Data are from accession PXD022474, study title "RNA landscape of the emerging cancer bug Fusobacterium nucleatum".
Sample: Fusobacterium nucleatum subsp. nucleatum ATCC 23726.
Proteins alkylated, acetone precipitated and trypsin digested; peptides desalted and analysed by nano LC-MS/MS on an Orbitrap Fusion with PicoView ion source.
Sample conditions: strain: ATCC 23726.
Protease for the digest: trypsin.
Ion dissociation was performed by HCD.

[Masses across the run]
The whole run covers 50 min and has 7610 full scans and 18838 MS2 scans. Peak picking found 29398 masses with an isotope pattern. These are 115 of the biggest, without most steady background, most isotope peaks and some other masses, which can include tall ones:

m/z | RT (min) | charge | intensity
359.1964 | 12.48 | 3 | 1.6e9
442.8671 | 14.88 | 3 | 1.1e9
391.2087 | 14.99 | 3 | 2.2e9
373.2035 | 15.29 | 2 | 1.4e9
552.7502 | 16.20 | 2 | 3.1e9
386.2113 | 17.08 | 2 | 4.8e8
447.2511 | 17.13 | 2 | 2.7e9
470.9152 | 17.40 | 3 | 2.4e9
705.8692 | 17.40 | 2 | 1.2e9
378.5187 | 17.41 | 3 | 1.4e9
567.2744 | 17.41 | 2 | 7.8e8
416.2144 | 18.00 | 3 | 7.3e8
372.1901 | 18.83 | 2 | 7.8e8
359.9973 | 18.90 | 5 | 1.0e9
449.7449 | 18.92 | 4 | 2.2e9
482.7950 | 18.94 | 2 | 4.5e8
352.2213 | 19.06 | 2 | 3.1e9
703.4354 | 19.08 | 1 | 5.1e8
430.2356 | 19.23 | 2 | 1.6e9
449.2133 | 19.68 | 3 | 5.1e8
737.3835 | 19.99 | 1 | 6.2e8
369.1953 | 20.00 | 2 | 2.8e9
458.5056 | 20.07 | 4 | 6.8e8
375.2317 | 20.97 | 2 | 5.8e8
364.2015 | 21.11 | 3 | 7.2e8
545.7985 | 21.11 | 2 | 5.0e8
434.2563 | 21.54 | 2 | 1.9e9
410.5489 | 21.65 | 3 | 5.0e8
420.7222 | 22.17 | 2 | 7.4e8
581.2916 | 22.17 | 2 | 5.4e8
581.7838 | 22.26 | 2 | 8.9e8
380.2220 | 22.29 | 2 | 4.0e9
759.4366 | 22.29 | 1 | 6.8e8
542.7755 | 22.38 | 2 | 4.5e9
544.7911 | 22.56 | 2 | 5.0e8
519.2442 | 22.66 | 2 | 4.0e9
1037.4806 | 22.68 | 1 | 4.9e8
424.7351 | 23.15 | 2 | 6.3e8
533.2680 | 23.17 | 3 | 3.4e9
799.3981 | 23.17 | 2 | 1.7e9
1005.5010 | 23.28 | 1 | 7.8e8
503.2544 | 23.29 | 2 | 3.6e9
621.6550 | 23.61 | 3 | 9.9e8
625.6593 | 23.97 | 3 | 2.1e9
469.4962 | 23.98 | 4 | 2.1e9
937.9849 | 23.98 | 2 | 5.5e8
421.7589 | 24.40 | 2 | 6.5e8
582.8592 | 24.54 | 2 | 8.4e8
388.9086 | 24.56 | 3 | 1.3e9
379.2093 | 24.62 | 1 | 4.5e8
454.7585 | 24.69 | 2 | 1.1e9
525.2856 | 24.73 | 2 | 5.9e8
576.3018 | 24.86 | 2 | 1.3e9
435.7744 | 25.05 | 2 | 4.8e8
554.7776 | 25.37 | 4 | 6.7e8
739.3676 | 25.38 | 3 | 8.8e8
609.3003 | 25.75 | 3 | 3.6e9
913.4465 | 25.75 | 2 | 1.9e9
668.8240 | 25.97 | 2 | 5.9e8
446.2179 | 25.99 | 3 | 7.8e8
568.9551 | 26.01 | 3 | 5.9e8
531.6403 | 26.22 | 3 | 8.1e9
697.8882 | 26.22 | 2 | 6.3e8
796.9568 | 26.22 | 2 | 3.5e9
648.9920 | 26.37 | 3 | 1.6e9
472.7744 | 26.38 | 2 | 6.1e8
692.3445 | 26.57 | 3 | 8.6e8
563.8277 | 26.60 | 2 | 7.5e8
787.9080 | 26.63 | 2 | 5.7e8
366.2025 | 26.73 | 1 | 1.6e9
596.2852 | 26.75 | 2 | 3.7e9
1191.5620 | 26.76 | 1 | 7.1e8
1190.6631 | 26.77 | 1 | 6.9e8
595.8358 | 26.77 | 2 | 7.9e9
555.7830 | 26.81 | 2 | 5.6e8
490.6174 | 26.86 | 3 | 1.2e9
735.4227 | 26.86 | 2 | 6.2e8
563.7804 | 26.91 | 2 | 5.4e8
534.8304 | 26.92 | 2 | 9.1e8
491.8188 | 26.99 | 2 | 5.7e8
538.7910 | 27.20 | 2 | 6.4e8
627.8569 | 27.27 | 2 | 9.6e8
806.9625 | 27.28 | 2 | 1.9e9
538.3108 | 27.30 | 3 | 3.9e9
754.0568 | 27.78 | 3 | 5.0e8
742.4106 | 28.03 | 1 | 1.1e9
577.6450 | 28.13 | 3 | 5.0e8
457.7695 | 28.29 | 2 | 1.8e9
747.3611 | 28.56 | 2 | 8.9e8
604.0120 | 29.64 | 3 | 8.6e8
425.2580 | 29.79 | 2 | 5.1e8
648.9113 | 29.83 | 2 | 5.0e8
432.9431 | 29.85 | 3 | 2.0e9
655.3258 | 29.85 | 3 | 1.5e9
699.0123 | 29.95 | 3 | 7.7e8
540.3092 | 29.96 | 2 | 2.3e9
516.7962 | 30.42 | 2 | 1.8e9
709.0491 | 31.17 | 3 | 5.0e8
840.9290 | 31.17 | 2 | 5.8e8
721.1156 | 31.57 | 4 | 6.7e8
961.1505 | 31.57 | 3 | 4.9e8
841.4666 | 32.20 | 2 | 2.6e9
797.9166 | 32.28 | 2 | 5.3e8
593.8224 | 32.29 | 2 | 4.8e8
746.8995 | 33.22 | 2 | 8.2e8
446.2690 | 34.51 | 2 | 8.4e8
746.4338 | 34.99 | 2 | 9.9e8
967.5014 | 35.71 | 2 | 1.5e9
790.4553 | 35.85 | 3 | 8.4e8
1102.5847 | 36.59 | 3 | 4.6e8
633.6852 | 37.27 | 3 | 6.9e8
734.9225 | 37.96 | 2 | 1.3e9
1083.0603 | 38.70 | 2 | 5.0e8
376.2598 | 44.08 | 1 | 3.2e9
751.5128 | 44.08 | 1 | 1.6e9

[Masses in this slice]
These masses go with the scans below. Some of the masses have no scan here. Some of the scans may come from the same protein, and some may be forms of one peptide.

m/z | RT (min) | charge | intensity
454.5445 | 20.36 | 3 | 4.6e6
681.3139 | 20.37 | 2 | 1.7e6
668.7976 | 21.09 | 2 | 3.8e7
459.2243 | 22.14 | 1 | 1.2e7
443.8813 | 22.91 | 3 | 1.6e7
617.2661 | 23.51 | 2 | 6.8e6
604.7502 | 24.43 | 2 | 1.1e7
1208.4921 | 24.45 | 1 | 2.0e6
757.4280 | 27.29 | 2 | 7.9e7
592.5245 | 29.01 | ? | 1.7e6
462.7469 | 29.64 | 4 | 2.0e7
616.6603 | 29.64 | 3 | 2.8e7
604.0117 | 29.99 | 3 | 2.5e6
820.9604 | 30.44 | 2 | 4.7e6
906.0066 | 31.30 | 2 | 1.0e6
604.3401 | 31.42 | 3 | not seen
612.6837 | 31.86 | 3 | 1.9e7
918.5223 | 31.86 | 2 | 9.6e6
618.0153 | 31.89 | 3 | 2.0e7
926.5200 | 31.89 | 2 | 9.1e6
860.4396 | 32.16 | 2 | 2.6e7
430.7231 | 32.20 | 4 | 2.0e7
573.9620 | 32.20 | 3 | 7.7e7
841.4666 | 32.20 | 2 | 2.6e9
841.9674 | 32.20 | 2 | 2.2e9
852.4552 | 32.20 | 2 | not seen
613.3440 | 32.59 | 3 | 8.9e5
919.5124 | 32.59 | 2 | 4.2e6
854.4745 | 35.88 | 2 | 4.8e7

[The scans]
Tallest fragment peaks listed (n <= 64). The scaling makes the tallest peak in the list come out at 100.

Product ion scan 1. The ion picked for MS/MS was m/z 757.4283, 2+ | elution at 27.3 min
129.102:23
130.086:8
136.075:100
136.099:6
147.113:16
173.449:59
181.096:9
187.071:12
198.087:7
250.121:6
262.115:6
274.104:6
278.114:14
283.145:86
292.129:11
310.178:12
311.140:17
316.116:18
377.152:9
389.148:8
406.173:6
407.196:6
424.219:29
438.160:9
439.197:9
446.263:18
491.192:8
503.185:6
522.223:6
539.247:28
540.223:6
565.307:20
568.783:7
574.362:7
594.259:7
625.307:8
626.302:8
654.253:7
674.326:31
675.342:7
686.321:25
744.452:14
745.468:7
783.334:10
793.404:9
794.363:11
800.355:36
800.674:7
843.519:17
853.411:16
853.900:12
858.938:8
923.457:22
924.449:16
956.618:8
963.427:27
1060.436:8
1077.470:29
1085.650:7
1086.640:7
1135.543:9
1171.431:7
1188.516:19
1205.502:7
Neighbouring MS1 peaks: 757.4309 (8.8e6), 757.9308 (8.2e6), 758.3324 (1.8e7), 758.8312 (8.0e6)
Likeliest peptide: GEEIEIVGIKPTTK
Match probability: 90%
Peak identities:
y1-H2O	129.10
y4	446.26
b3	316.12
y8	843.52
y1	147.11
y7	744.45
b2	187.07
y9	956.62
y1-NH3	130.09
y10	1085.65
y5	574.36
b5-H2O	540.22

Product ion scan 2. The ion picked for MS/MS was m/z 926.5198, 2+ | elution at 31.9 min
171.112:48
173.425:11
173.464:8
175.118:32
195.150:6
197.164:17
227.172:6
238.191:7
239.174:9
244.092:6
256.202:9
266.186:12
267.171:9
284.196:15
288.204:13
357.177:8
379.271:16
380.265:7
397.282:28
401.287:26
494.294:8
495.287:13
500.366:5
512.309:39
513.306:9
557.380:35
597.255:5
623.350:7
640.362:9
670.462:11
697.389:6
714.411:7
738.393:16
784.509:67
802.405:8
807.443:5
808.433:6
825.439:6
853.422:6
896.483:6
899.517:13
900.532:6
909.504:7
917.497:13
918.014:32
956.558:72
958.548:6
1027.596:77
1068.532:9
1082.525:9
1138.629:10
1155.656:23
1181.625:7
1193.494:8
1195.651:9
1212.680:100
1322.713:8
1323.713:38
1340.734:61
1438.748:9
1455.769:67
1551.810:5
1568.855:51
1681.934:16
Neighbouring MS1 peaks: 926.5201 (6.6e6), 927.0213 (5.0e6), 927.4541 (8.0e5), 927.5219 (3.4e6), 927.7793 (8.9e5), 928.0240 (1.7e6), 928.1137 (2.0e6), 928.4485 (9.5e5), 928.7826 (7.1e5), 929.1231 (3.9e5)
Likeliest peptide: [Acetyl]-KLLDQGQAGDNIGVLLR
Match probability: 90%
Peak identities:
y12	1212.68
y10	1027.60
y9	956.56
y7	784.51
y14	1455.77
y13	1340.73
y15	1568.86
b1	171.11
b4	512.31
y13-NH3	1323.71
y5	557.38
y1	175.12
precursor-NH3^2	918.01
b3	397.28
y3	401.29
y11	1155.66
y16	1681.93
b3-H2O	379.27
b2	284.20
y8	899.52
precursor-H2O^2	917.50
b4-NH3	495.29
y2	288.20
b2-H2O	266.19
y6	670.46
y11-NH3	1138.63
y12-NH3	1195.65
b5	640.36
b2-NH3	267.17
a2	256.20
b10	1068.53
y14-NH3	1438.75
b4-H2O	494.29
y13-H2O	1322.71
internal LDQ	357.18
b5-NH3	623.35
b8	896.48
b6	697.39
internal DQ	244.09
b7-NH3	808.43
b7	825.44
y15-NH3	1551.81
b7-H2O	807.44

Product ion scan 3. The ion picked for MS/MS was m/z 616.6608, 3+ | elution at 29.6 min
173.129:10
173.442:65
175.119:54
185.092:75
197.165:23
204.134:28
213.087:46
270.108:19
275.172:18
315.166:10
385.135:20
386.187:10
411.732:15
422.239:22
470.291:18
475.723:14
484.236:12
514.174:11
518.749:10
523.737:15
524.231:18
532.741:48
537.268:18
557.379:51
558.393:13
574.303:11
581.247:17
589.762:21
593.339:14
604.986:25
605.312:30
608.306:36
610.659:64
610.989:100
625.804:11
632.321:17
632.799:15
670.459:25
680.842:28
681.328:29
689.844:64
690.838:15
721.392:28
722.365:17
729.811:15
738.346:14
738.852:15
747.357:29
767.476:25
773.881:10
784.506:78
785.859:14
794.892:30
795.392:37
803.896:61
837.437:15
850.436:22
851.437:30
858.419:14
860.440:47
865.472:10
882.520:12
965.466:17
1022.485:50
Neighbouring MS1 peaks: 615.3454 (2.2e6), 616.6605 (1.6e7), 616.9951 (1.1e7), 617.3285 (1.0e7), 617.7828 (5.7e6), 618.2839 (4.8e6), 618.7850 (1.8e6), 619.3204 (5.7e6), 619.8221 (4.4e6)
Relative to scan 2, this peptide measures about 4.06 Da lighter. Shared peaks include scan 2's y1, y5, y6 and y7.
Likeliest peptide: KLLDQGQAGDNIGVLLR with a calcium ion in place of two protons (+37.947 Da); the site is not settled
Match probability: 90%
Peak identities:
precursor-NH3^3	610.99
y7	784.51
y13^2	689.84
precursor-H2O^3	610.66
y15^2	803.90
y1	175.12
y5	557.38
b10^2	532.74
y16^2	860.44
y15-NH3^2	795.39
y16-H2O^2	851.44
y15-H2O^2	794.89
y14^2	747.36
y13-NH3^2	681.33
y13-H2O^2	680.84
y7-NH3	767.48
y6	670.46
b11^2	589.76
b10-NH3^2	524.23
b4	470.29
b11-NH3^2	581.25
b10-H2O^2	523.74
y14-NH3^2	738.85
b16^2	837.44
y14-H2O^2	738.35
y12^2	625.80

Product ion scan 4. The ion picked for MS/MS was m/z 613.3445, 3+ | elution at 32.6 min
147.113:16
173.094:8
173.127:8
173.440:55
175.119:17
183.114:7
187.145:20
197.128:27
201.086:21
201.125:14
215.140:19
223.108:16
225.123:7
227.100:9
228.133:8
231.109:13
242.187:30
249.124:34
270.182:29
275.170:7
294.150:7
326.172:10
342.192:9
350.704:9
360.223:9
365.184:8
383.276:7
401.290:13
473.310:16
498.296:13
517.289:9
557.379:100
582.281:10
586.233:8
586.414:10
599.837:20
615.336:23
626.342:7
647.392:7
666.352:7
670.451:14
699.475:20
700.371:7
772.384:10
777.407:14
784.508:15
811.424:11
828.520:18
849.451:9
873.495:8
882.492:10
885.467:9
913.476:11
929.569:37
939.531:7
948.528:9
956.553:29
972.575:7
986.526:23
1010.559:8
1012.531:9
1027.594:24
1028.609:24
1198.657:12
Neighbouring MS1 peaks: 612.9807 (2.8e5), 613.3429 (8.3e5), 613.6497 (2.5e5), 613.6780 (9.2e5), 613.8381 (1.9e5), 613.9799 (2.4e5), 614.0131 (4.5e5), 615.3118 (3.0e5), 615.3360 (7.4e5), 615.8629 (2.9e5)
Against scan 3, this peptide measures about 9.95 Da lighter. Shared peaks include that scan's y1, y5, y6 and y7.
Likeliest peptide: K[Formyl]LLDQGQAGDNIGVLLR
Match probability: 80%
Not ruled out: [Formyl]-KLLDQGQAGDNIGVLLR (10%)
Peak identities, assuming the first:
y5	557.38
a2	242.19
b2	270.18
y9	956.55
y10	1027.59
y1	175.12
y7	784.51
y6	670.45
b4	498.30
y3	401.29
b7	811.42
y8-NH3	882.49
b6^2	342.19
y10-NH3	1010.56
b6-NH3	666.35
y3-H2O	383.28
y9-NH3	939.53
b5	626.34

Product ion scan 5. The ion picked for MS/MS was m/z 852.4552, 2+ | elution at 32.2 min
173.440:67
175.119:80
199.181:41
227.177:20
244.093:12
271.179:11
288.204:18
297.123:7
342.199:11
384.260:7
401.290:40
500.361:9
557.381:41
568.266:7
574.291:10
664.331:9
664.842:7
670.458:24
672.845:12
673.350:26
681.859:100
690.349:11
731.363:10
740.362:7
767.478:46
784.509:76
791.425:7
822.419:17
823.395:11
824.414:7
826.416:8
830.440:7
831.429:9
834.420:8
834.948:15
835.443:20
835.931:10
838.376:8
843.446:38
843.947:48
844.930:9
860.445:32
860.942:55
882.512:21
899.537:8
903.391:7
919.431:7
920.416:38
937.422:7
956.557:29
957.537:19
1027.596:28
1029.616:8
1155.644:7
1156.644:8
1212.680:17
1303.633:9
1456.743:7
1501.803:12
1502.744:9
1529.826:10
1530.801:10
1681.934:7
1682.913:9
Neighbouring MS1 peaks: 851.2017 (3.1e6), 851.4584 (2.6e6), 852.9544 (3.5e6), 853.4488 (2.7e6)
Likeliest peptide: no confident match

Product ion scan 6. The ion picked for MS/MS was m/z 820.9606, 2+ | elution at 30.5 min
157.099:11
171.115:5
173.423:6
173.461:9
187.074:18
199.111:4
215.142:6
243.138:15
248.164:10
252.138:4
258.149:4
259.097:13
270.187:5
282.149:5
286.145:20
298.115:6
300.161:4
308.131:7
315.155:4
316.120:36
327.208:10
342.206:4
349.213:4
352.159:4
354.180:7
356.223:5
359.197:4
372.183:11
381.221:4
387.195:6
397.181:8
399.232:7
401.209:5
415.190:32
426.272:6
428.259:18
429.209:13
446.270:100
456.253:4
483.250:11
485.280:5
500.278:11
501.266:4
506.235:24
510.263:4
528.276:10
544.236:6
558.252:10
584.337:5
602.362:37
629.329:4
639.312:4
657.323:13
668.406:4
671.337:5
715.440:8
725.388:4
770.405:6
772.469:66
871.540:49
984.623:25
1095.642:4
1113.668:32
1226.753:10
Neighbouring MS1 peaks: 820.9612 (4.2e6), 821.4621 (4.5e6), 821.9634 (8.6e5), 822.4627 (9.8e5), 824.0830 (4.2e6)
Likeliest peptide: VGEEIEIVGIK[Formyl]PTTK
Match probability: 90%
Peak identities:
y4	446.27
y7	772.47
y8	871.54
y5	602.36
internal GEE	316.12
b4	415.19
y10	1113.67
y9	984.62
b3	286.15
internal GE	187.07
y4-H2O	428.26
internal EI	243.14
b6	657.32
internal EE	259.10
a5	500.28
b2	157.10
internal EEI	372.18
y2	248.16
y11	1226.75
b5	528.28
internal GIK[Formyl]	327.21
b4-H2O	397.18
y6	715.44
internal EIVG	399.23
b7	770.41
a4	387.20
internal EI-CO	215.14
internal PTT-H2O	282.15
internal IK[Formyl]	270.19
internal IEI	356.22
internal GI	171.12
b5-H2O	510.26
a3	258.15
internal EIV	342.21
internal K[Formyl]PTT	456.25
internal PT	199.11
y3	349.21
b6-H2O	639.31
internal PTT	300.16

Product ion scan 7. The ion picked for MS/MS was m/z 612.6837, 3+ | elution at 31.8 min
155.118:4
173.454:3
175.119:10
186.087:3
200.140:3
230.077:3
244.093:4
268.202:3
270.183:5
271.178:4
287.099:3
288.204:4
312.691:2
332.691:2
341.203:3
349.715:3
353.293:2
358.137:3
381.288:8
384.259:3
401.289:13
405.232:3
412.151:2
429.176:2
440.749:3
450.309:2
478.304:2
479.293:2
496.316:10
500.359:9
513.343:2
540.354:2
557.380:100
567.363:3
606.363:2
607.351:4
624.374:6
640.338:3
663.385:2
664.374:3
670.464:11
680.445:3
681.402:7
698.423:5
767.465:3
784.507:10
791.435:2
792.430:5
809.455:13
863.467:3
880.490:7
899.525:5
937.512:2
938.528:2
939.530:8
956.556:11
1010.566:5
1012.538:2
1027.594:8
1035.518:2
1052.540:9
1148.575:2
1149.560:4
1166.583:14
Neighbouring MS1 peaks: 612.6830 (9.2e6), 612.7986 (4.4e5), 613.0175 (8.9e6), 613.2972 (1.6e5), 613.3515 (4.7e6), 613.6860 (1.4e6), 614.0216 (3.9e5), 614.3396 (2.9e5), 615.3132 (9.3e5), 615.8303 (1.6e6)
Against scan 3, the neutral mass is about 11.93 Da lighter. The peaks in common include scan 3's y1, y5, y6 and y7.
Likeliest peptide: [Delta:H(2)C(2)]-KLLDQGQAGDNIGVLLR
Match probability: 90%
Peak identities:
y5	557.38
b11	1166.58
y3	401.29
b7	809.46
y6	670.46
y9	956.56
y1	175.12
b4	496.32
y7	784.51
y4	500.36
b10	1052.54
y9-NH3	939.53
y10	1027.59
b3	381.29
b6	681.40
b8	880.49
b5	624.37
y10-NH3	1010.57
internal IGV	270.18
b7-NH3	792.43
y2-NH3	271.18
b1	155.12
y2	288.20
internal DQ	244.09
b11-NH3	1149.56
b5-NH3	607.35
internal DN	230.08
y3-NH3	384.26
b6^2	341.20
internal GDN	287.10
b6-NH3	664.37
internal QG	186.09
internal AGDN	358.14
b2	268.20
b7^2	405.23
b8^2	440.75
b8-NH3	863.47
b12^2	640.34
b9	937.51
b10-NH3	1035.52
b6-NH3^2	332.69
b11-H2O	1148.58
y5-NH3	540.35
a3	353.29
b5-H2O	606.36
b5^2	312.69
internal DQGQ	429.18
b6-H2O	663.39
b4-NH3	479.29
b4-H2O	478.30

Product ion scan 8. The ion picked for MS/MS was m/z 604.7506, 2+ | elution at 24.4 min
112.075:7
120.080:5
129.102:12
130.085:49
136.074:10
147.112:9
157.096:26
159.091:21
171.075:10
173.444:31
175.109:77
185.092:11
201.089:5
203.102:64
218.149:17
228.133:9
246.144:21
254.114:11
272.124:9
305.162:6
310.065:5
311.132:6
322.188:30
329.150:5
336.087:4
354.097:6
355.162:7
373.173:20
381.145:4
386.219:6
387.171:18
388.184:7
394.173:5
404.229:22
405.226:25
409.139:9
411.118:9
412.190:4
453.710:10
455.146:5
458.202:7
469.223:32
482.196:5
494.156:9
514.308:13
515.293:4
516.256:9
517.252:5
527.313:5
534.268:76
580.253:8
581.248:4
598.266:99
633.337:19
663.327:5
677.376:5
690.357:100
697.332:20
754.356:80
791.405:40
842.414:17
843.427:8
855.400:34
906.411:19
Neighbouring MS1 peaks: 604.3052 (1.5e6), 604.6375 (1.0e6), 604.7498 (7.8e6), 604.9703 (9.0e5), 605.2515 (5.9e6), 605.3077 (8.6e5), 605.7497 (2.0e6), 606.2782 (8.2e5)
Likeliest peptide: TTC[Trioxidation]TGVEM[Oxidation]FR
Match probability: 90%
Peak identities:
y6-CH4SO	690.36
y4	598.27
y6	754.36
a2	175.11
y4-CH4SO	534.27
b2	203.10
y7-CH4SO	791.41
y7	855.40
y3	469.22
y2	322.19
y3-CH4SO	405.23
y5	697.33
y5-CH4SO	633.34
b2-H2O	185.09
internal C[Trioxidation]TGV	409.14
b5-H2O	494.16
internal TC[Trioxidation]TG	411.12
y4-H2O	580.25
b3	354.10
y2-NH3	305.16
F immonium	120.08
b4	455.15
b3-H2O	336.09

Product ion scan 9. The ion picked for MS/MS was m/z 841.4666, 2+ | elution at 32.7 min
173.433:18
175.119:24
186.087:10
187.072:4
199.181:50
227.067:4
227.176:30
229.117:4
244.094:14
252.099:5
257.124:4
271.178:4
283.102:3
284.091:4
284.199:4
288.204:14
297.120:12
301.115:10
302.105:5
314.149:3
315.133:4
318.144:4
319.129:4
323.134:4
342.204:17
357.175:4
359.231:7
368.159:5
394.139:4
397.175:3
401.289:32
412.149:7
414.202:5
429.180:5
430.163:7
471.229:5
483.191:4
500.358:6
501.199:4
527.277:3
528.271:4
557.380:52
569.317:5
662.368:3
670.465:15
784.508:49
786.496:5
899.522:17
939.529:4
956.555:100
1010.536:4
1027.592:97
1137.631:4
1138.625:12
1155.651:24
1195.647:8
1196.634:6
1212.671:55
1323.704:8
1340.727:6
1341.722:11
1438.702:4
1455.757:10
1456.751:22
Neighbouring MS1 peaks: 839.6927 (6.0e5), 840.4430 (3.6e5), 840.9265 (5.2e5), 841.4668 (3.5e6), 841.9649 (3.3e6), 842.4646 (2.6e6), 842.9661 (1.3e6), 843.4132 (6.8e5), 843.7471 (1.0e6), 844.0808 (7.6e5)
Relative to scan 7, this peptide measures about 154.11 Da lighter. Shared peaks include that scan's y2, y3, y4, y5, y6, y7, y9 and y10. Moved by the same mass: scan 7's b3 to 227.18 (b2 here), b4 to 342.20 (b3 here).
Likeliest peptide: LLDQGQAGDNIGVLLR
Match probability: 99%
Peak identities:
y9	956.56
y10	1027.59
y12	1212.67
y5	557.38
a2	199.18
y7	784.51
y3	401.29
b2	227.18
y1	175.12
y11	1155.65
b3	342.20
y6	670.47
y2	288.20
internal DQ	244.09
y11-NH3	1138.63
y14	1455.76
internal DQG	301.12
internal QG	186.09
y13-NH3	1323.70
y12-NH3	1195.65
y13	1340.73
y4	500.36
internal LDQG	414.20
y11-H2O	1137.63
internal LDQ	357.18
y2-NH3	271.18
y9-NH3	939.53
internal GQA	257.12
internal QGQ	314.15

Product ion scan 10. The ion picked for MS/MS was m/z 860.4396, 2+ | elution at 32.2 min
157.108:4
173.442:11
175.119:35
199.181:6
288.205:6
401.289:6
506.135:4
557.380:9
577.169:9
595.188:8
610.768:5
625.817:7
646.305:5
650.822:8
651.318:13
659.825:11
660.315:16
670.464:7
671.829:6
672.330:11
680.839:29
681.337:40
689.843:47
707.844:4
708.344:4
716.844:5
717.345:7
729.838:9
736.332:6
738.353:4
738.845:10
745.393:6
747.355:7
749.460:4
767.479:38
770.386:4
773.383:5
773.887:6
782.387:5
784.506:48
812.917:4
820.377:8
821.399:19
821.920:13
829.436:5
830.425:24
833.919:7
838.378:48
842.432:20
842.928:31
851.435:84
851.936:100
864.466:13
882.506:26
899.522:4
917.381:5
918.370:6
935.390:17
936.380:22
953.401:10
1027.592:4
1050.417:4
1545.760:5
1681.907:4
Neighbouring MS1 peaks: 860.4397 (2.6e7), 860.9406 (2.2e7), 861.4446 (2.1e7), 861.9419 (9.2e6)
Likeliest peptide: none found

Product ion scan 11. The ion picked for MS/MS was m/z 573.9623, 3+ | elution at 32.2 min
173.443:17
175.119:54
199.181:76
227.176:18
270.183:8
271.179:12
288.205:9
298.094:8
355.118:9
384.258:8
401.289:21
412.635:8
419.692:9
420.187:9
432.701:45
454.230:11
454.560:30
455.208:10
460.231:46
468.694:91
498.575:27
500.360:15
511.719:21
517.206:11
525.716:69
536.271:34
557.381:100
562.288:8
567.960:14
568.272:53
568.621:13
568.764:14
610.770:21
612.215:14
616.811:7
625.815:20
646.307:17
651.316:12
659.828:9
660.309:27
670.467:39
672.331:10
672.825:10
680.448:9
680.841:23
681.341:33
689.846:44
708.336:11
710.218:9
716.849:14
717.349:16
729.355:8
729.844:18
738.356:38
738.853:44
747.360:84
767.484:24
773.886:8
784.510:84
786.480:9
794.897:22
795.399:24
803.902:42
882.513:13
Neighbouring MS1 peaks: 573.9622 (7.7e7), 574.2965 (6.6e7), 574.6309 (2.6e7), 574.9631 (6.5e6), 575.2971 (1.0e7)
Compared with scan 9, this peptide measures about 37.95 Da heavier. Shared peaks include that scan's b2, y1, y2, y3, y4, y5, y6 and y7.
Likeliest peptide: LLDQGQAGDNIGVLLR with a calcium ion in place of two protons (+37.947 Da); the site is not settled
Match probability: 90%
Peak identities:
y5	557.38
y14^2	747.36
y7	784.51
a2	199.18
y1	175.12
y13^3	460.23
y13^2	689.85
y14-NH3^2	738.85
y15^2	803.90
y6	670.47
y14-H2O^2	738.36
y15^3	536.27
y13-H2O^2 M+1	681.34
y14^3	498.58
y7-NH3	767.48
y15-H2O^2 M+1	795.40
y13-H2O^2	680.84
y15-H2O^2	794.90
y3	401.29
y12^2	625.82
b2	227.18
y4	500.36
precursor-H2O^3	567.96
y2-NH3	271.18
y2	288.21
internal IGV	270.18
y3-NH3	384.26
y12-H2O^2	616.81

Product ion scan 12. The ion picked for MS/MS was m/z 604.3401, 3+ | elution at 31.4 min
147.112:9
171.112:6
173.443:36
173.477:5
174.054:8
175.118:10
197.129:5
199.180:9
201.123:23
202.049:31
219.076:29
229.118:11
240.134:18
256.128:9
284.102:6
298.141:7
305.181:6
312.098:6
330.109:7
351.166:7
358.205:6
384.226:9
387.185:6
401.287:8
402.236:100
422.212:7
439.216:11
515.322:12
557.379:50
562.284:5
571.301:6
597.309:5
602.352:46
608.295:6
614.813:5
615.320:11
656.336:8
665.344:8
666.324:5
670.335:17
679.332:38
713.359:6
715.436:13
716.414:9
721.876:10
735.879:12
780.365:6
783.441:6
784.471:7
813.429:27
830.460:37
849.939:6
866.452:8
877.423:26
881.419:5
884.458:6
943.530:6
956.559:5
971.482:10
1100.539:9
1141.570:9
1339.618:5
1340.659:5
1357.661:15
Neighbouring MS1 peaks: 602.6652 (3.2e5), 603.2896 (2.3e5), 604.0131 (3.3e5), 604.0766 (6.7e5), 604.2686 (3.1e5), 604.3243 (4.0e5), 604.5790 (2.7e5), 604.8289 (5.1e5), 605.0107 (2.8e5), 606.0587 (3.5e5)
Likeliest peptide: no reliable match

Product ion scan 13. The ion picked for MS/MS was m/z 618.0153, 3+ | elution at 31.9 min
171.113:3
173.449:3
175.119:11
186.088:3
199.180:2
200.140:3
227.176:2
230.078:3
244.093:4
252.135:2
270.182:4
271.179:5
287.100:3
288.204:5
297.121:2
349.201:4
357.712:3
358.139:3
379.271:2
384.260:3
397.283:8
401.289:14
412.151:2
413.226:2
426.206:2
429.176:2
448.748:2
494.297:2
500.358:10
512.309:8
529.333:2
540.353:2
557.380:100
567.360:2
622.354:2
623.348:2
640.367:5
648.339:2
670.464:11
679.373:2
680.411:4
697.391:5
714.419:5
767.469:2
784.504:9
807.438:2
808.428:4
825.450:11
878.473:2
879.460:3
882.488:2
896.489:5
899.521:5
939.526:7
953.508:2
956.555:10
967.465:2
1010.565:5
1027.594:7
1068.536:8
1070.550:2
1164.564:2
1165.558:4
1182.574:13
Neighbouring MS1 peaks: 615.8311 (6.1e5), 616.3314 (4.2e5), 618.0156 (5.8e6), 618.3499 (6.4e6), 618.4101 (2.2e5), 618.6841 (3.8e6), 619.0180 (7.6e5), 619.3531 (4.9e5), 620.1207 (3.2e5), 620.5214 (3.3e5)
The same neutral mass as scan 2, in a different charge state and at about the same time. Recurring here: that scan's y1, y2, y3, y5, y6, y7, y9 and y10.
Likeliest peptide: [Acetyl]-KLLDQGQAGDNIGVLLR
Match probability: 90%
Peak identities:
y5	557.38
y3	401.29
b11	1182.57
b7	825.45
y6	670.46
y1	175.12
y9	956.56
y4	500.36
y7	784.50
b10	1068.54
b3	397.28
b4	512.31
y10	1027.59
y9-NH3	939.53
y10-NH3	1010.57
y2-NH3	271.18
b5	640.37
y2	288.20
b6	697.39
b8	896.49
internal IGV	270.18
internal DQ	244.09
b11-NH3	1165.56
b7-NH3	808.43
b6^2	349.20
internal QG	186.09
internal GDN	287.10
y3-NH3	384.26
b1	171.11
internal DN	230.08
internal AGDN	358.14
b8-NH3	879.46
b5-NH3	623.35
y5-NH3	540.35
internal DQGQ	429.18
b7-H2O	807.44
b5-H2O	622.35
b3-H2O	379.27
b8^2	448.75
b6-H2O	679.37
b12^2	648.34
b8-H2O	878.47
b4-H2O	494.30
b9	953.51
b11-H2O	1164.56
b7^2	413.23
internal LL-CO	199.18
internal LL	227.18

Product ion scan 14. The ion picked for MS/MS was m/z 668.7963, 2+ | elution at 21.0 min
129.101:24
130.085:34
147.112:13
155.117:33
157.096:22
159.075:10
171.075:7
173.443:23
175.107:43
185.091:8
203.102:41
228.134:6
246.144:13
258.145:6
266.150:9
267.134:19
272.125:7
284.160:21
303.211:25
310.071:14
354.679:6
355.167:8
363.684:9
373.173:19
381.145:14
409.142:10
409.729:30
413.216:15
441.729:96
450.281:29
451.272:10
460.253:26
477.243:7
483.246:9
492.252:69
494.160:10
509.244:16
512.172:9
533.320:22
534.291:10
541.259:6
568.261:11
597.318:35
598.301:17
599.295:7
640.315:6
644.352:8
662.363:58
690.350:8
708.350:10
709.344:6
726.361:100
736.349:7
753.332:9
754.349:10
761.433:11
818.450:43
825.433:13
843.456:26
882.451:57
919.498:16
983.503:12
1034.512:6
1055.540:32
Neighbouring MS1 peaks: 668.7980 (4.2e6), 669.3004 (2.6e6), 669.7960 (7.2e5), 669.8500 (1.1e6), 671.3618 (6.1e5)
Against scan 8, the neutral mass is about 128.09 Da heavier. Shared peaks include that scan's b2. Moved by the same mass: scan 8's y2 to 450.28 (y3 here), y3 to 597.32 (y4 here), y4 to 726.36 (y5 here), y5 to 825.43 (y6 here), y6 to 882.45 (y7 here).
Likeliest peptide: TTC[Trioxidation]TGVEM[Oxidation]FRK
Match probability: 90%
Peak identities:
y5	726.36
y7^2	441.73
y8^2	492.25
y5-CH4SO	662.36
y7	882.45
y7-CH4SO	818.45
a2	175.11
b2	203.10
y4	597.32
y1-NH3	130.09
y7-CH4SO^2	409.73
y3	450.28
y8-CH4SO^2	460.25
y2	303.21
y1-H2O	129.10
y4-CH4SO	533.32
internal GV	157.10
y8-CH4SO	919.50
y6^2	413.22
internal C[Trioxidation]TG	310.07
y1	147.11
y6	825.43
y8	983.50
y6-CH4SO	761.43
internal C[Trioxidation]TGV	409.14
y5-H2O	708.35
internal TG	159.08
b5-H2O	494.16
y5^2	363.68
b5	512.17
y8-H2O^2	483.25
y5-NH3^2	355.17
b2-H2O	185.09
y5-NH3	709.34
internal TGV	258.15
y5-H2O^2	354.68

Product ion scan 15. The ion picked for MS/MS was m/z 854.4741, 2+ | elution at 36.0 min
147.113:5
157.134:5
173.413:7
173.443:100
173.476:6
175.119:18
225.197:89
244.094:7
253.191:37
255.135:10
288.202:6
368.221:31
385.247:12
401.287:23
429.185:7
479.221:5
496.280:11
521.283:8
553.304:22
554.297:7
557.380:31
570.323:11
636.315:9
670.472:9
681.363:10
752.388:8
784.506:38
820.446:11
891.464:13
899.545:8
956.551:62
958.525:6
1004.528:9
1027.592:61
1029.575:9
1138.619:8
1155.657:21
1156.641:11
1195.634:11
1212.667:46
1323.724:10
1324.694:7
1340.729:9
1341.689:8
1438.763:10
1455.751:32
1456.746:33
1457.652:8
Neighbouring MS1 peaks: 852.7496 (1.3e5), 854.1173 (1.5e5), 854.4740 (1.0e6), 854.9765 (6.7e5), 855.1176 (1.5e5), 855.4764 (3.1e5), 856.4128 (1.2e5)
Against scan 9, the neutral mass is about 26.02 Da heavier. Shared peaks include that scan's y6, y7, y9, y10, y11, y12, y13 and y14. Shifted by that mass: that scan's b2 to 253.19, b3 to 368.22.
Likeliest peptide: [Delta:H(2)C(2)]-LLDQGQAGDNIGVLLR
Match probability: 80%
Peak identities:
a2	225.20
y9	956.55
y10	1027.59
y12	1212.67
y7	784.51
b2	253.19
y14 M+1	1456.75
y14	1455.75
y5	557.38
b3	368.22
y3	401.29
b5	553.30
y11	1155.66
y1	175.12
b4	496.28
y12-NH3	1195.63
y13-NH3	1323.72
b6	681.36
y6	670.47
y13	1340.73
y8	899.55
y11-NH3	1138.62
b7	752.39
internal DQ	244.09
y2	288.20

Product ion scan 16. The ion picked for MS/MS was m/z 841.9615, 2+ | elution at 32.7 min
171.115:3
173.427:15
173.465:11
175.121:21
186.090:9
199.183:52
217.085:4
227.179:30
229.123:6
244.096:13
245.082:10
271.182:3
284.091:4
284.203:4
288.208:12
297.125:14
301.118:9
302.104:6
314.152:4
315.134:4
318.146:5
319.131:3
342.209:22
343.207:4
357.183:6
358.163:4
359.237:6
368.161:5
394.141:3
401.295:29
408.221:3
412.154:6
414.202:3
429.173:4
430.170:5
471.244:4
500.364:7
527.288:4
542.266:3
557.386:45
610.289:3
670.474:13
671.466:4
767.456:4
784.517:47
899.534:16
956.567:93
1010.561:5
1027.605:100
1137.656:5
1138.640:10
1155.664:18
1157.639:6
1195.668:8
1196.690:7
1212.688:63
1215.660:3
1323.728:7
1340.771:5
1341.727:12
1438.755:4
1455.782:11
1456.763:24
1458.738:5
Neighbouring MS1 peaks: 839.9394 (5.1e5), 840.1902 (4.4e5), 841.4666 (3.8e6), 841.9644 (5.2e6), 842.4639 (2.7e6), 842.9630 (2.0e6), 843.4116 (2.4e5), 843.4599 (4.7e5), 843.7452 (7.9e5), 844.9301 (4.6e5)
Against scan 9, the neutral mass is about 0.99 Da heavier. Recurring here: that scan's y4, y5, y6, y7, y9, y10, y11 and y12. Shifted by that mass: that scan's y13 to 1341.73, y14 to 1456.76.
Likeliest peptide: LLDQ[Deamidated]GQAGDNIGVLLR
Match probability: 75%
Not ruled out: LLDQGQAGDNIGVLLR with an M+1 precursor (25%)
Peak identities, assuming the first:
y10	1027.61
y9	956.57
y12	1212.69
a2	199.18
y7	784.52
y5	557.39
b2	227.18
y3	401.30
y14	1456.76
b3	342.21
y1	175.12
y11	1155.66
internal AGD	244.10
y6	670.47
y2	288.21
y13	1341.73
y11-NH3	1138.64
internal DQ[Deamidated]	245.08
internal GQ	186.09
y12-NH3	1195.67
y13-H2O	1323.73
y4	500.36
internal LD	229.12
internal DQ[Deamidated]G	302.10
y11-H2O	1137.66
y14-H2O	1438.76
internal DQ[Deamidated]-CO	217.09
internal Q[Deamidated]GQ	315.13
internal LDQ[Deamidated]	358.16
internal GQAG	314.15
internal IG	171.12
y2-NH3	271.18

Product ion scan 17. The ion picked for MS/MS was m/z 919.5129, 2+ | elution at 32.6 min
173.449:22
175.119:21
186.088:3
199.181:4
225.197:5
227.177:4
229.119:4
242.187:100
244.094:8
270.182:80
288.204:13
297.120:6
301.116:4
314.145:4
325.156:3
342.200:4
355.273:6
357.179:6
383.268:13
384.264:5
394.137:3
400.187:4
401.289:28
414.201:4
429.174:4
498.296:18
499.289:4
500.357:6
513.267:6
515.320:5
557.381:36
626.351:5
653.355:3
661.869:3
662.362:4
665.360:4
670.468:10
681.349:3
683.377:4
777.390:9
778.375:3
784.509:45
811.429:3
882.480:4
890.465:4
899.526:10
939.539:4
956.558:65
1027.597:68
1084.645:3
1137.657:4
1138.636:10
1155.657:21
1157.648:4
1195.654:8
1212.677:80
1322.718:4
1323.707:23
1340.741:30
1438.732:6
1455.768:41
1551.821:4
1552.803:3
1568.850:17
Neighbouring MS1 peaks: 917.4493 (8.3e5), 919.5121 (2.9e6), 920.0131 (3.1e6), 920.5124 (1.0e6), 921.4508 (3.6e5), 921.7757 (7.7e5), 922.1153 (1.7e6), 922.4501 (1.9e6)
Compared with scan 7, this peptide measures about 1.98 Da heavier. The peaks in common include scan 7's y2, y3, y4, y5, y6, y7, y9 and y10. Shifted by that mass: scan 7's b2 to 270.18, b3 to 383.27, b4 to 498.30, b5 to 626.35, b6 to 683.38.
Likeliest peptide: K[Formyl]LLDQGQAGDNIGVLLR
Match probability: 90%
Peak identities:
a2	242.19
b2	270.18
y12	1212.68
y10	1027.60
y9	956.56
y7	784.51
y14	1455.77
y5	557.38
y13	1340.74
y3	401.29
y13-NH3	1323.71
y1	175.12
y11	1155.66
b4	498.30
y15	1568.85
b3	383.27
y2	288.20
y8	899.53
y6	670.47
y11-NH3	1138.64
internal DQ	244.09
y12-NH3	1195.65
y4	500.36
y14-NH3	1438.73
internal LDQ	357.18
a3	355.27
b5	626.35
y3-NH3	384.26
internal LL	227.18
y15-NH3	1551.82
internal LD	229.12
y13-H2O	1322.72
internal GDNI	400.19
internal DQGQ	429.17
y11-H2O	1137.66
internal QGQ	314.15
b6	683.38
b8	882.48
internal LDQG	414.20
internal LL-CO	199.18
y13-NH3^2	662.36
b6-H2O	665.36
internal DQG	301.12
y9-NH3	939.54
b7	811.43
internal QG	186.09
y13-H2O^2	661.87

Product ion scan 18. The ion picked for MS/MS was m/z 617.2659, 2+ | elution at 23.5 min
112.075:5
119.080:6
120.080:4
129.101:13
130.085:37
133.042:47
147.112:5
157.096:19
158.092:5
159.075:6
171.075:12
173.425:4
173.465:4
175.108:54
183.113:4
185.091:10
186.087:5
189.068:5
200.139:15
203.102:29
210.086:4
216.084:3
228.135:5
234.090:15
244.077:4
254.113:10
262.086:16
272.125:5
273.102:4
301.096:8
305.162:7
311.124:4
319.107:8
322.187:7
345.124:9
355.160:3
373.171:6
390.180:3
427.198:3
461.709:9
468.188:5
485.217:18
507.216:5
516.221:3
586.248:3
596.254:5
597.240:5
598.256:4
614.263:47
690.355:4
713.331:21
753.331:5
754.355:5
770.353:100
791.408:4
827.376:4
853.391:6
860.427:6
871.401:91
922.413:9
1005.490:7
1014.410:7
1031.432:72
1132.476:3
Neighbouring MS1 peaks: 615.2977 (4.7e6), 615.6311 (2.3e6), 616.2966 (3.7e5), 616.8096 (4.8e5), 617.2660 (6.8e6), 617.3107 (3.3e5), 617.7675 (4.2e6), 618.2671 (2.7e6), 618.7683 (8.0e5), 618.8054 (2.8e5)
Likeliest peptide: TTC[Carbamidomethyl]TGVEM[Dioxidation]FR
Match probability: 90%
Peak identities:
y6	770.35
y7	871.40
y8	1031.43
a2	175.11
y4	614.26
C(cam) immonium	133.04
b2	203.10
y5	713.33
internal GV	157.10
y3	485.22
internal TC[Carbamidomethyl]	262.09
internal TC[Carbamidomethyl]-CO	234.09
internal GV-CO	129.10
b2-H2O	185.09
b3-H2O	345.12
internal C[Carbamidomethyl]TG-H2O	301.10
internal C[Carbamidomethyl]TG	319.11
y2	322.19
y8-NH3	1014.41
y2-NH3	305.16
internal TG	159.08
y7-H2O	853.39
y8-H2O^2	507.22
y6-NH3	753.33
y4-H2O	596.25
y4-NH3	597.24
y3-NH3	468.19
y1-NH3	158.09
internal TC[Carbamidomethyl]-H2O	244.08
F immonium	120.08
y7-H2O^2	427.20
y9	1132.48
y8^2	516.22

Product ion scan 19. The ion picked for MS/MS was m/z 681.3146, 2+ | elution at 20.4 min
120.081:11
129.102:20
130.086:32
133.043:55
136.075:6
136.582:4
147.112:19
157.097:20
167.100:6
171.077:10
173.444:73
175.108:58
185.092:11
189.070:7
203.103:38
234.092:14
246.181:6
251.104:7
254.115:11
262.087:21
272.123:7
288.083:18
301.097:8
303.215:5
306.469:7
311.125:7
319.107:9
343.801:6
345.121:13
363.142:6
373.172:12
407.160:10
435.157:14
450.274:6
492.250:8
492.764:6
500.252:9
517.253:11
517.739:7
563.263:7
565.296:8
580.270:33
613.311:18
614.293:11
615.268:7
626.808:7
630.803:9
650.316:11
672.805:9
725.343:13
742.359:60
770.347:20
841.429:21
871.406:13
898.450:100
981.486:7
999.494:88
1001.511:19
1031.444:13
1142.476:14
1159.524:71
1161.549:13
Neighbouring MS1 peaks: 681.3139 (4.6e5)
Relative to scan 18, this peptide measures about 128.10 Da heavier. The peaks in common include scan 18's b2. Moved by the same mass: scan 18's y2 to 450.27 (y3 here), y3 to 613.31 (y4 here), y4 to 742.36 (y5 here), y5 to 841.43 (y6 here), y6 to 898.45 (y7 here).
Likeliest peptide: TTC[Carbamidomethyl]TGVEM[Dioxidation]FRK
Match probability: 90%
Peak identities:
y7	898.45
y8	999.49
y9	1159.52
y5	742.36
a2	175.11
C(cam) immonium	133.04
b2	203.10
y9^2	580.27
y1-NH3	130.09
internal TC[Carbamidomethyl]	262.09
y6	841.43
internal GV	157.10
y1-H2O	129.10
y1	147.11
y4	613.31
internal TC[Carbamidomethyl]-CO	234.09
b3-H2O	345.12
F immonium	120.08
b2-H2O	185.09
precursor-NH3^2	672.81
y8^2	500.25
internal C[Carbamidomethyl]TG	319.11
internal C[Carbamidomethyl]TG-H2O	301.10
y8-H2O	981.49
y3	450.27
y2	303.22

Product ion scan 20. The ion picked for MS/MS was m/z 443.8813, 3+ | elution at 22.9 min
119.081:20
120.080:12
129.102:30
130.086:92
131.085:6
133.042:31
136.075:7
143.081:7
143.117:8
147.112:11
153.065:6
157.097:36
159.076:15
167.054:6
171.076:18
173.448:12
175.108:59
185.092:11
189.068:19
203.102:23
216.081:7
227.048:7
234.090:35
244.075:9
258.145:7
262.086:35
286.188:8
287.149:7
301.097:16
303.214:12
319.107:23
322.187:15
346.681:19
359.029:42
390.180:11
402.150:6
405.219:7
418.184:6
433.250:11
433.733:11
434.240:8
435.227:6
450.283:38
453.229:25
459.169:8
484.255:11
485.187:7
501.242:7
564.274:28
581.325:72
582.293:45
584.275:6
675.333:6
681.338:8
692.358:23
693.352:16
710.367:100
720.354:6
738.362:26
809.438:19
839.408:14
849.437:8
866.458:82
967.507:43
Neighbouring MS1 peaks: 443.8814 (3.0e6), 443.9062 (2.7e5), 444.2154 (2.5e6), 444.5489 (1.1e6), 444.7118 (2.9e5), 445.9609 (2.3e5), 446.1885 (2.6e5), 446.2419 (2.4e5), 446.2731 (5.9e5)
Compared with scan 19, the neutral mass is about 31.99 Da lighter. Recurring here: that scan's b2, y1, y2 and y3. Shifted by that mass: that scan's y4 to 581.33, y5 to 710.37, y6 to 809.44, y7 to 866.46, y8 to 967.51.
Likeliest peptide: TTC[Carbamidomethyl]TGVEMFRK
Match probability: 99%
Peak identities:
y5	710.37
y1-NH3	130.09
y7	866.46
y4	581.33
a2	175.11
y8	967.51
y3	450.28
internal GV	157.10
internal TC[Carbamidomethyl]-CO	234.09
internal TC[Carbamidomethyl]	262.09
C(cam) immonium	133.04
y1-H2O	129.10
y9^2	564.27
y5-H2O	692.36
internal C[Carbamidomethyl]TG	319.11
b2	203.10
y6	809.44
y5-H2O^2	346.68
internal C[Carbamidomethyl]TG-H2O	301.10
y5-NH3	693.35
internal TG	159.08
F immonium	120.08
y2	303.21
y7^2	433.73
y1	147.11
y3-NH3	433.25
y8^2	484.26
b2-H2O	185.09
internal TC[Carbamidomethyl]-H2O	244.08
y7-NH3	849.44
y2-NH3	286.19
y6^2	405.22
internal TGV	258.15

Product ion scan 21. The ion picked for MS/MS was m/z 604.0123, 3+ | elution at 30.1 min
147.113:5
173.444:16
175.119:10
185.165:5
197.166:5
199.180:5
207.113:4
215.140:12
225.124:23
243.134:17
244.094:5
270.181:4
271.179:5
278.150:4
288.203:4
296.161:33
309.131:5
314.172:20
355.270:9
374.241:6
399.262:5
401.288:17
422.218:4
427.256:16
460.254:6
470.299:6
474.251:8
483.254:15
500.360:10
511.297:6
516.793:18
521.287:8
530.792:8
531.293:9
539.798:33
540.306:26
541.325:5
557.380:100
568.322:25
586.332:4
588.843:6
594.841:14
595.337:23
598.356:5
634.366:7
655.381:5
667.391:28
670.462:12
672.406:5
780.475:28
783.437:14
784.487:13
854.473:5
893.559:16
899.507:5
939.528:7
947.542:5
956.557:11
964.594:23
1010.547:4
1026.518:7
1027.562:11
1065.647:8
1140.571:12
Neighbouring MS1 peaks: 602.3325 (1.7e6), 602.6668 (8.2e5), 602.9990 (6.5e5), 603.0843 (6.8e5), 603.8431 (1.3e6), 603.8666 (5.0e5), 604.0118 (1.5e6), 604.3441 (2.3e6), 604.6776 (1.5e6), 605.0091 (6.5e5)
Compared with scan 7, this peptide measures about 26.01 Da lighter. Recurring here: scan 7's y1, y2, y3, y4, y5, y6 and y9. Moved by the same mass: that scan's b3 to 355.27, b4 to 470.30, b5 to 598.36, b6 to 655.38, b7 to 783.44.
Likeliest peptide: KLLDQGQAGDNIGVLLR
Match probability: 99%
Peak identities:
y5	557.38
y3	401.29
b7	783.44
b11	1140.57
y6	670.46
y9	956.56
y1	175.12
y4	500.36
b3	355.27
b10	1026.52
y9-NH3	939.53
b4	470.30
internal AGD	244.09
b5	598.36
b8	854.47
y2-NH3	271.18
b6	655.38
internal IGV	270.18
y2	288.20

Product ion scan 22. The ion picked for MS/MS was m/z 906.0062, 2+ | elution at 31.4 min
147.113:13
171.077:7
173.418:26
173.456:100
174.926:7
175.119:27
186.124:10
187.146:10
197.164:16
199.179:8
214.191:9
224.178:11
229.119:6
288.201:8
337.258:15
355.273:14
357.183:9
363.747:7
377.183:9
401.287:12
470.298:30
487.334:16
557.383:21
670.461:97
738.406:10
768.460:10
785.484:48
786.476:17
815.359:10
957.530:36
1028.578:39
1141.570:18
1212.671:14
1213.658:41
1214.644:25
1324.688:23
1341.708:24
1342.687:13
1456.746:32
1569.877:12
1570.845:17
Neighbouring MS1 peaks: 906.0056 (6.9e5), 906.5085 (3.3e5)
Relative to scan 21, the neutral mass is about 0.98 Da heavier. Shared peaks include scan 21's b3, b4, y1, y2, y3, y5 and y6. Moved by the same mass: that scan's b11 to 1141.57, y9 to 957.53.
Likeliest peptide: KLLDQGQAGDN[Deamidated]IGVLLR
Match probability: 99%
Peak identities:
y6	670.46
y7	785.48
y12	1213.66
y10	1028.58
y9	957.53
y14	1456.75
b4	470.30
y1	175.12
y13	1341.71
y13-NH3	1324.69
y5	557.38
b11	1141.57
b3-H2O	337.26
b3	355.27
y3	401.29
b2-H2O	224.18
y7-NH3	768.46
a2	214.19
y2	288.20
internal LD	229.12

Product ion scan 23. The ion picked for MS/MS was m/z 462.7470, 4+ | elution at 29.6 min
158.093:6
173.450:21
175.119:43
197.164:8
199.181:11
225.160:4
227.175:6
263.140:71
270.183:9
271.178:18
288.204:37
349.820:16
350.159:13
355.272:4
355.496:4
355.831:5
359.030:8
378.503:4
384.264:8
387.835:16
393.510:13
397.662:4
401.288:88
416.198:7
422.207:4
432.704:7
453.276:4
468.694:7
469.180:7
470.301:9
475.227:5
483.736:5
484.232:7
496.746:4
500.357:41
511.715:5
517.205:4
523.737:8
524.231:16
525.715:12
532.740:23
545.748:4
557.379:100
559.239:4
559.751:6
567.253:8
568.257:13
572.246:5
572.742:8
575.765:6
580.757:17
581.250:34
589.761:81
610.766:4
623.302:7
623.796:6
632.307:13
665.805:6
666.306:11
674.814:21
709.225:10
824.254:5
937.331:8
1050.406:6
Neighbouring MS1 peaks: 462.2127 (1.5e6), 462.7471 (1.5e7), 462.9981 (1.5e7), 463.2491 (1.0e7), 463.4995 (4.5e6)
Same neutral mass as scan 3, in a different charge state and at about the same time. Recurring here: that scan's b4, b10^2, b11^2, y1 and y5.
Likeliest peptide: KLLDQGQAGDNIGVLLR, carrying a calcium ion in place of two protons (+37.947 Da) at an undetermined site
Match probability: 90%
Peak identities:
y5	557.38
y3	401.29
b11^2	589.76
y1	175.12
y4	500.36
y2	288.20
b11-NH3^2	581.25
b10^2	532.74
b13^2	674.81
y2-NH3	271.18
b11-H2O^2	580.76
b10-NH3^2	524.23
b13-NH3^2	666.31
internal LL-CO	199.18
internal IGV	270.18
b4	470.30
b10-H2O^2	523.74
y3-NH3	384.26
b13-H2O^2	665.81
y1-NH3	158.09
internal LL	227.18
b4-NH3	453.28
b3	355.27
b2-NH3	225.16

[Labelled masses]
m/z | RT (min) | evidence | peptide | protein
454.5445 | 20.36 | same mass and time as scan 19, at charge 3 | TTC[Carbamidomethyl]TGVEM[Dioxidation]FRK | tuf
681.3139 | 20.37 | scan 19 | TTC[Carbamidomethyl]TGVEM[Dioxidation]FRK | tuf
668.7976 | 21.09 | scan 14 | TTC[Trioxidation]TGVEM[Oxidation]FRK | tuf
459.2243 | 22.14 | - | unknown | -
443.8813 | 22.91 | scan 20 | TTC[Carbamidomethyl]TGVEMFRK | tuf
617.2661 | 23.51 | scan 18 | TTC[Carbamidomethyl]TGVEM[Dioxidation]FR | tuf
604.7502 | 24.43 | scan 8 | TTC[Trioxidation]TGVEM[Oxidation]FR | tuf
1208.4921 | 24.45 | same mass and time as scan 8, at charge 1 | TTC[Trioxidation]TGVEM[Oxidation]FR | tuf
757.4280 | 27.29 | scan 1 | GEEIEIVGIKPTTK | tuf
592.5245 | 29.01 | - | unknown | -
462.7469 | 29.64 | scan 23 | KLLDQGQAGDNIGVLLR with a calcium ion in place of two protons (+37.947 Da); the site is not settled | tuf
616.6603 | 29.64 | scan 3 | KLLDQGQAGDNIGVLLR plus a calcium ion in place of two protons (+37.947 Da), site not determined | tuf
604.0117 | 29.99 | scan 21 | KLLDQGQAGDNIGVLLR | tuf
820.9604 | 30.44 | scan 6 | VGEEIEIVGIK[Formyl]PTTK | tuf
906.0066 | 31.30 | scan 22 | KLLDQGQAGDN[Deamidated]IGVLLR | tuf
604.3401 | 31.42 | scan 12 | unknown | -
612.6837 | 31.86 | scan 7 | [Delta:H(2)C(2)]-KLLDQGQAGDNIGVLLR | tuf
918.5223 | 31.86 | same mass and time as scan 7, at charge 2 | [Delta:H(2)C(2)]-KLLDQGQAGDNIGVLLR | tuf
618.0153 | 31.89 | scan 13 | [Acetyl]-KLLDQGQAGDNIGVLLR | tuf
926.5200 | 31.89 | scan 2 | [Acetyl]-KLLDQGQAGDNIGVLLR | tuf
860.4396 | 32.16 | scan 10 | unknown | -
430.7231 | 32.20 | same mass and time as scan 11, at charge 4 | LLDQGQAGDNIGVLLR with a calcium ion in place of two protons (+37.947 Da); the site is not settled | tuf
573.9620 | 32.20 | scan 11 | LLDQGQAGDNIGVLLR with a calcium ion in place of two protons (+37.947 Da); the site is not settled | tuf
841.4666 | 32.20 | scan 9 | LLDQGQAGDNIGVLLR | tuf
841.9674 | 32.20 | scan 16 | LLDQ[Deamidated]GQAGDNIGVLLR (uncertain) | tuf
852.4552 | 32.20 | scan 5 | unknown | -
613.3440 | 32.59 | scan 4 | K[Formyl]LLDQGQAGDNIGVLLR (site uncertain) | tuf
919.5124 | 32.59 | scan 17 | K[Formyl]LLDQGQAGDNIGVLLR | tuf
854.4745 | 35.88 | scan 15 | [Delta:H(2)C(2)]-LLDQGQAGDNIGVLLR (uncertain) | tuf, if the peptide is right

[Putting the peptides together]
- Scans 1, 2, 3, 4, 6, 7, 8, 9, 11, 13, 14, 16, 17, 18, 19, 20, 21, 22 and 23: 6 peptides of Elongation factor Tu (tuf, Q8R603). These scans cover residues 239-280 of its 394 residues. Scan 15 may belong here too.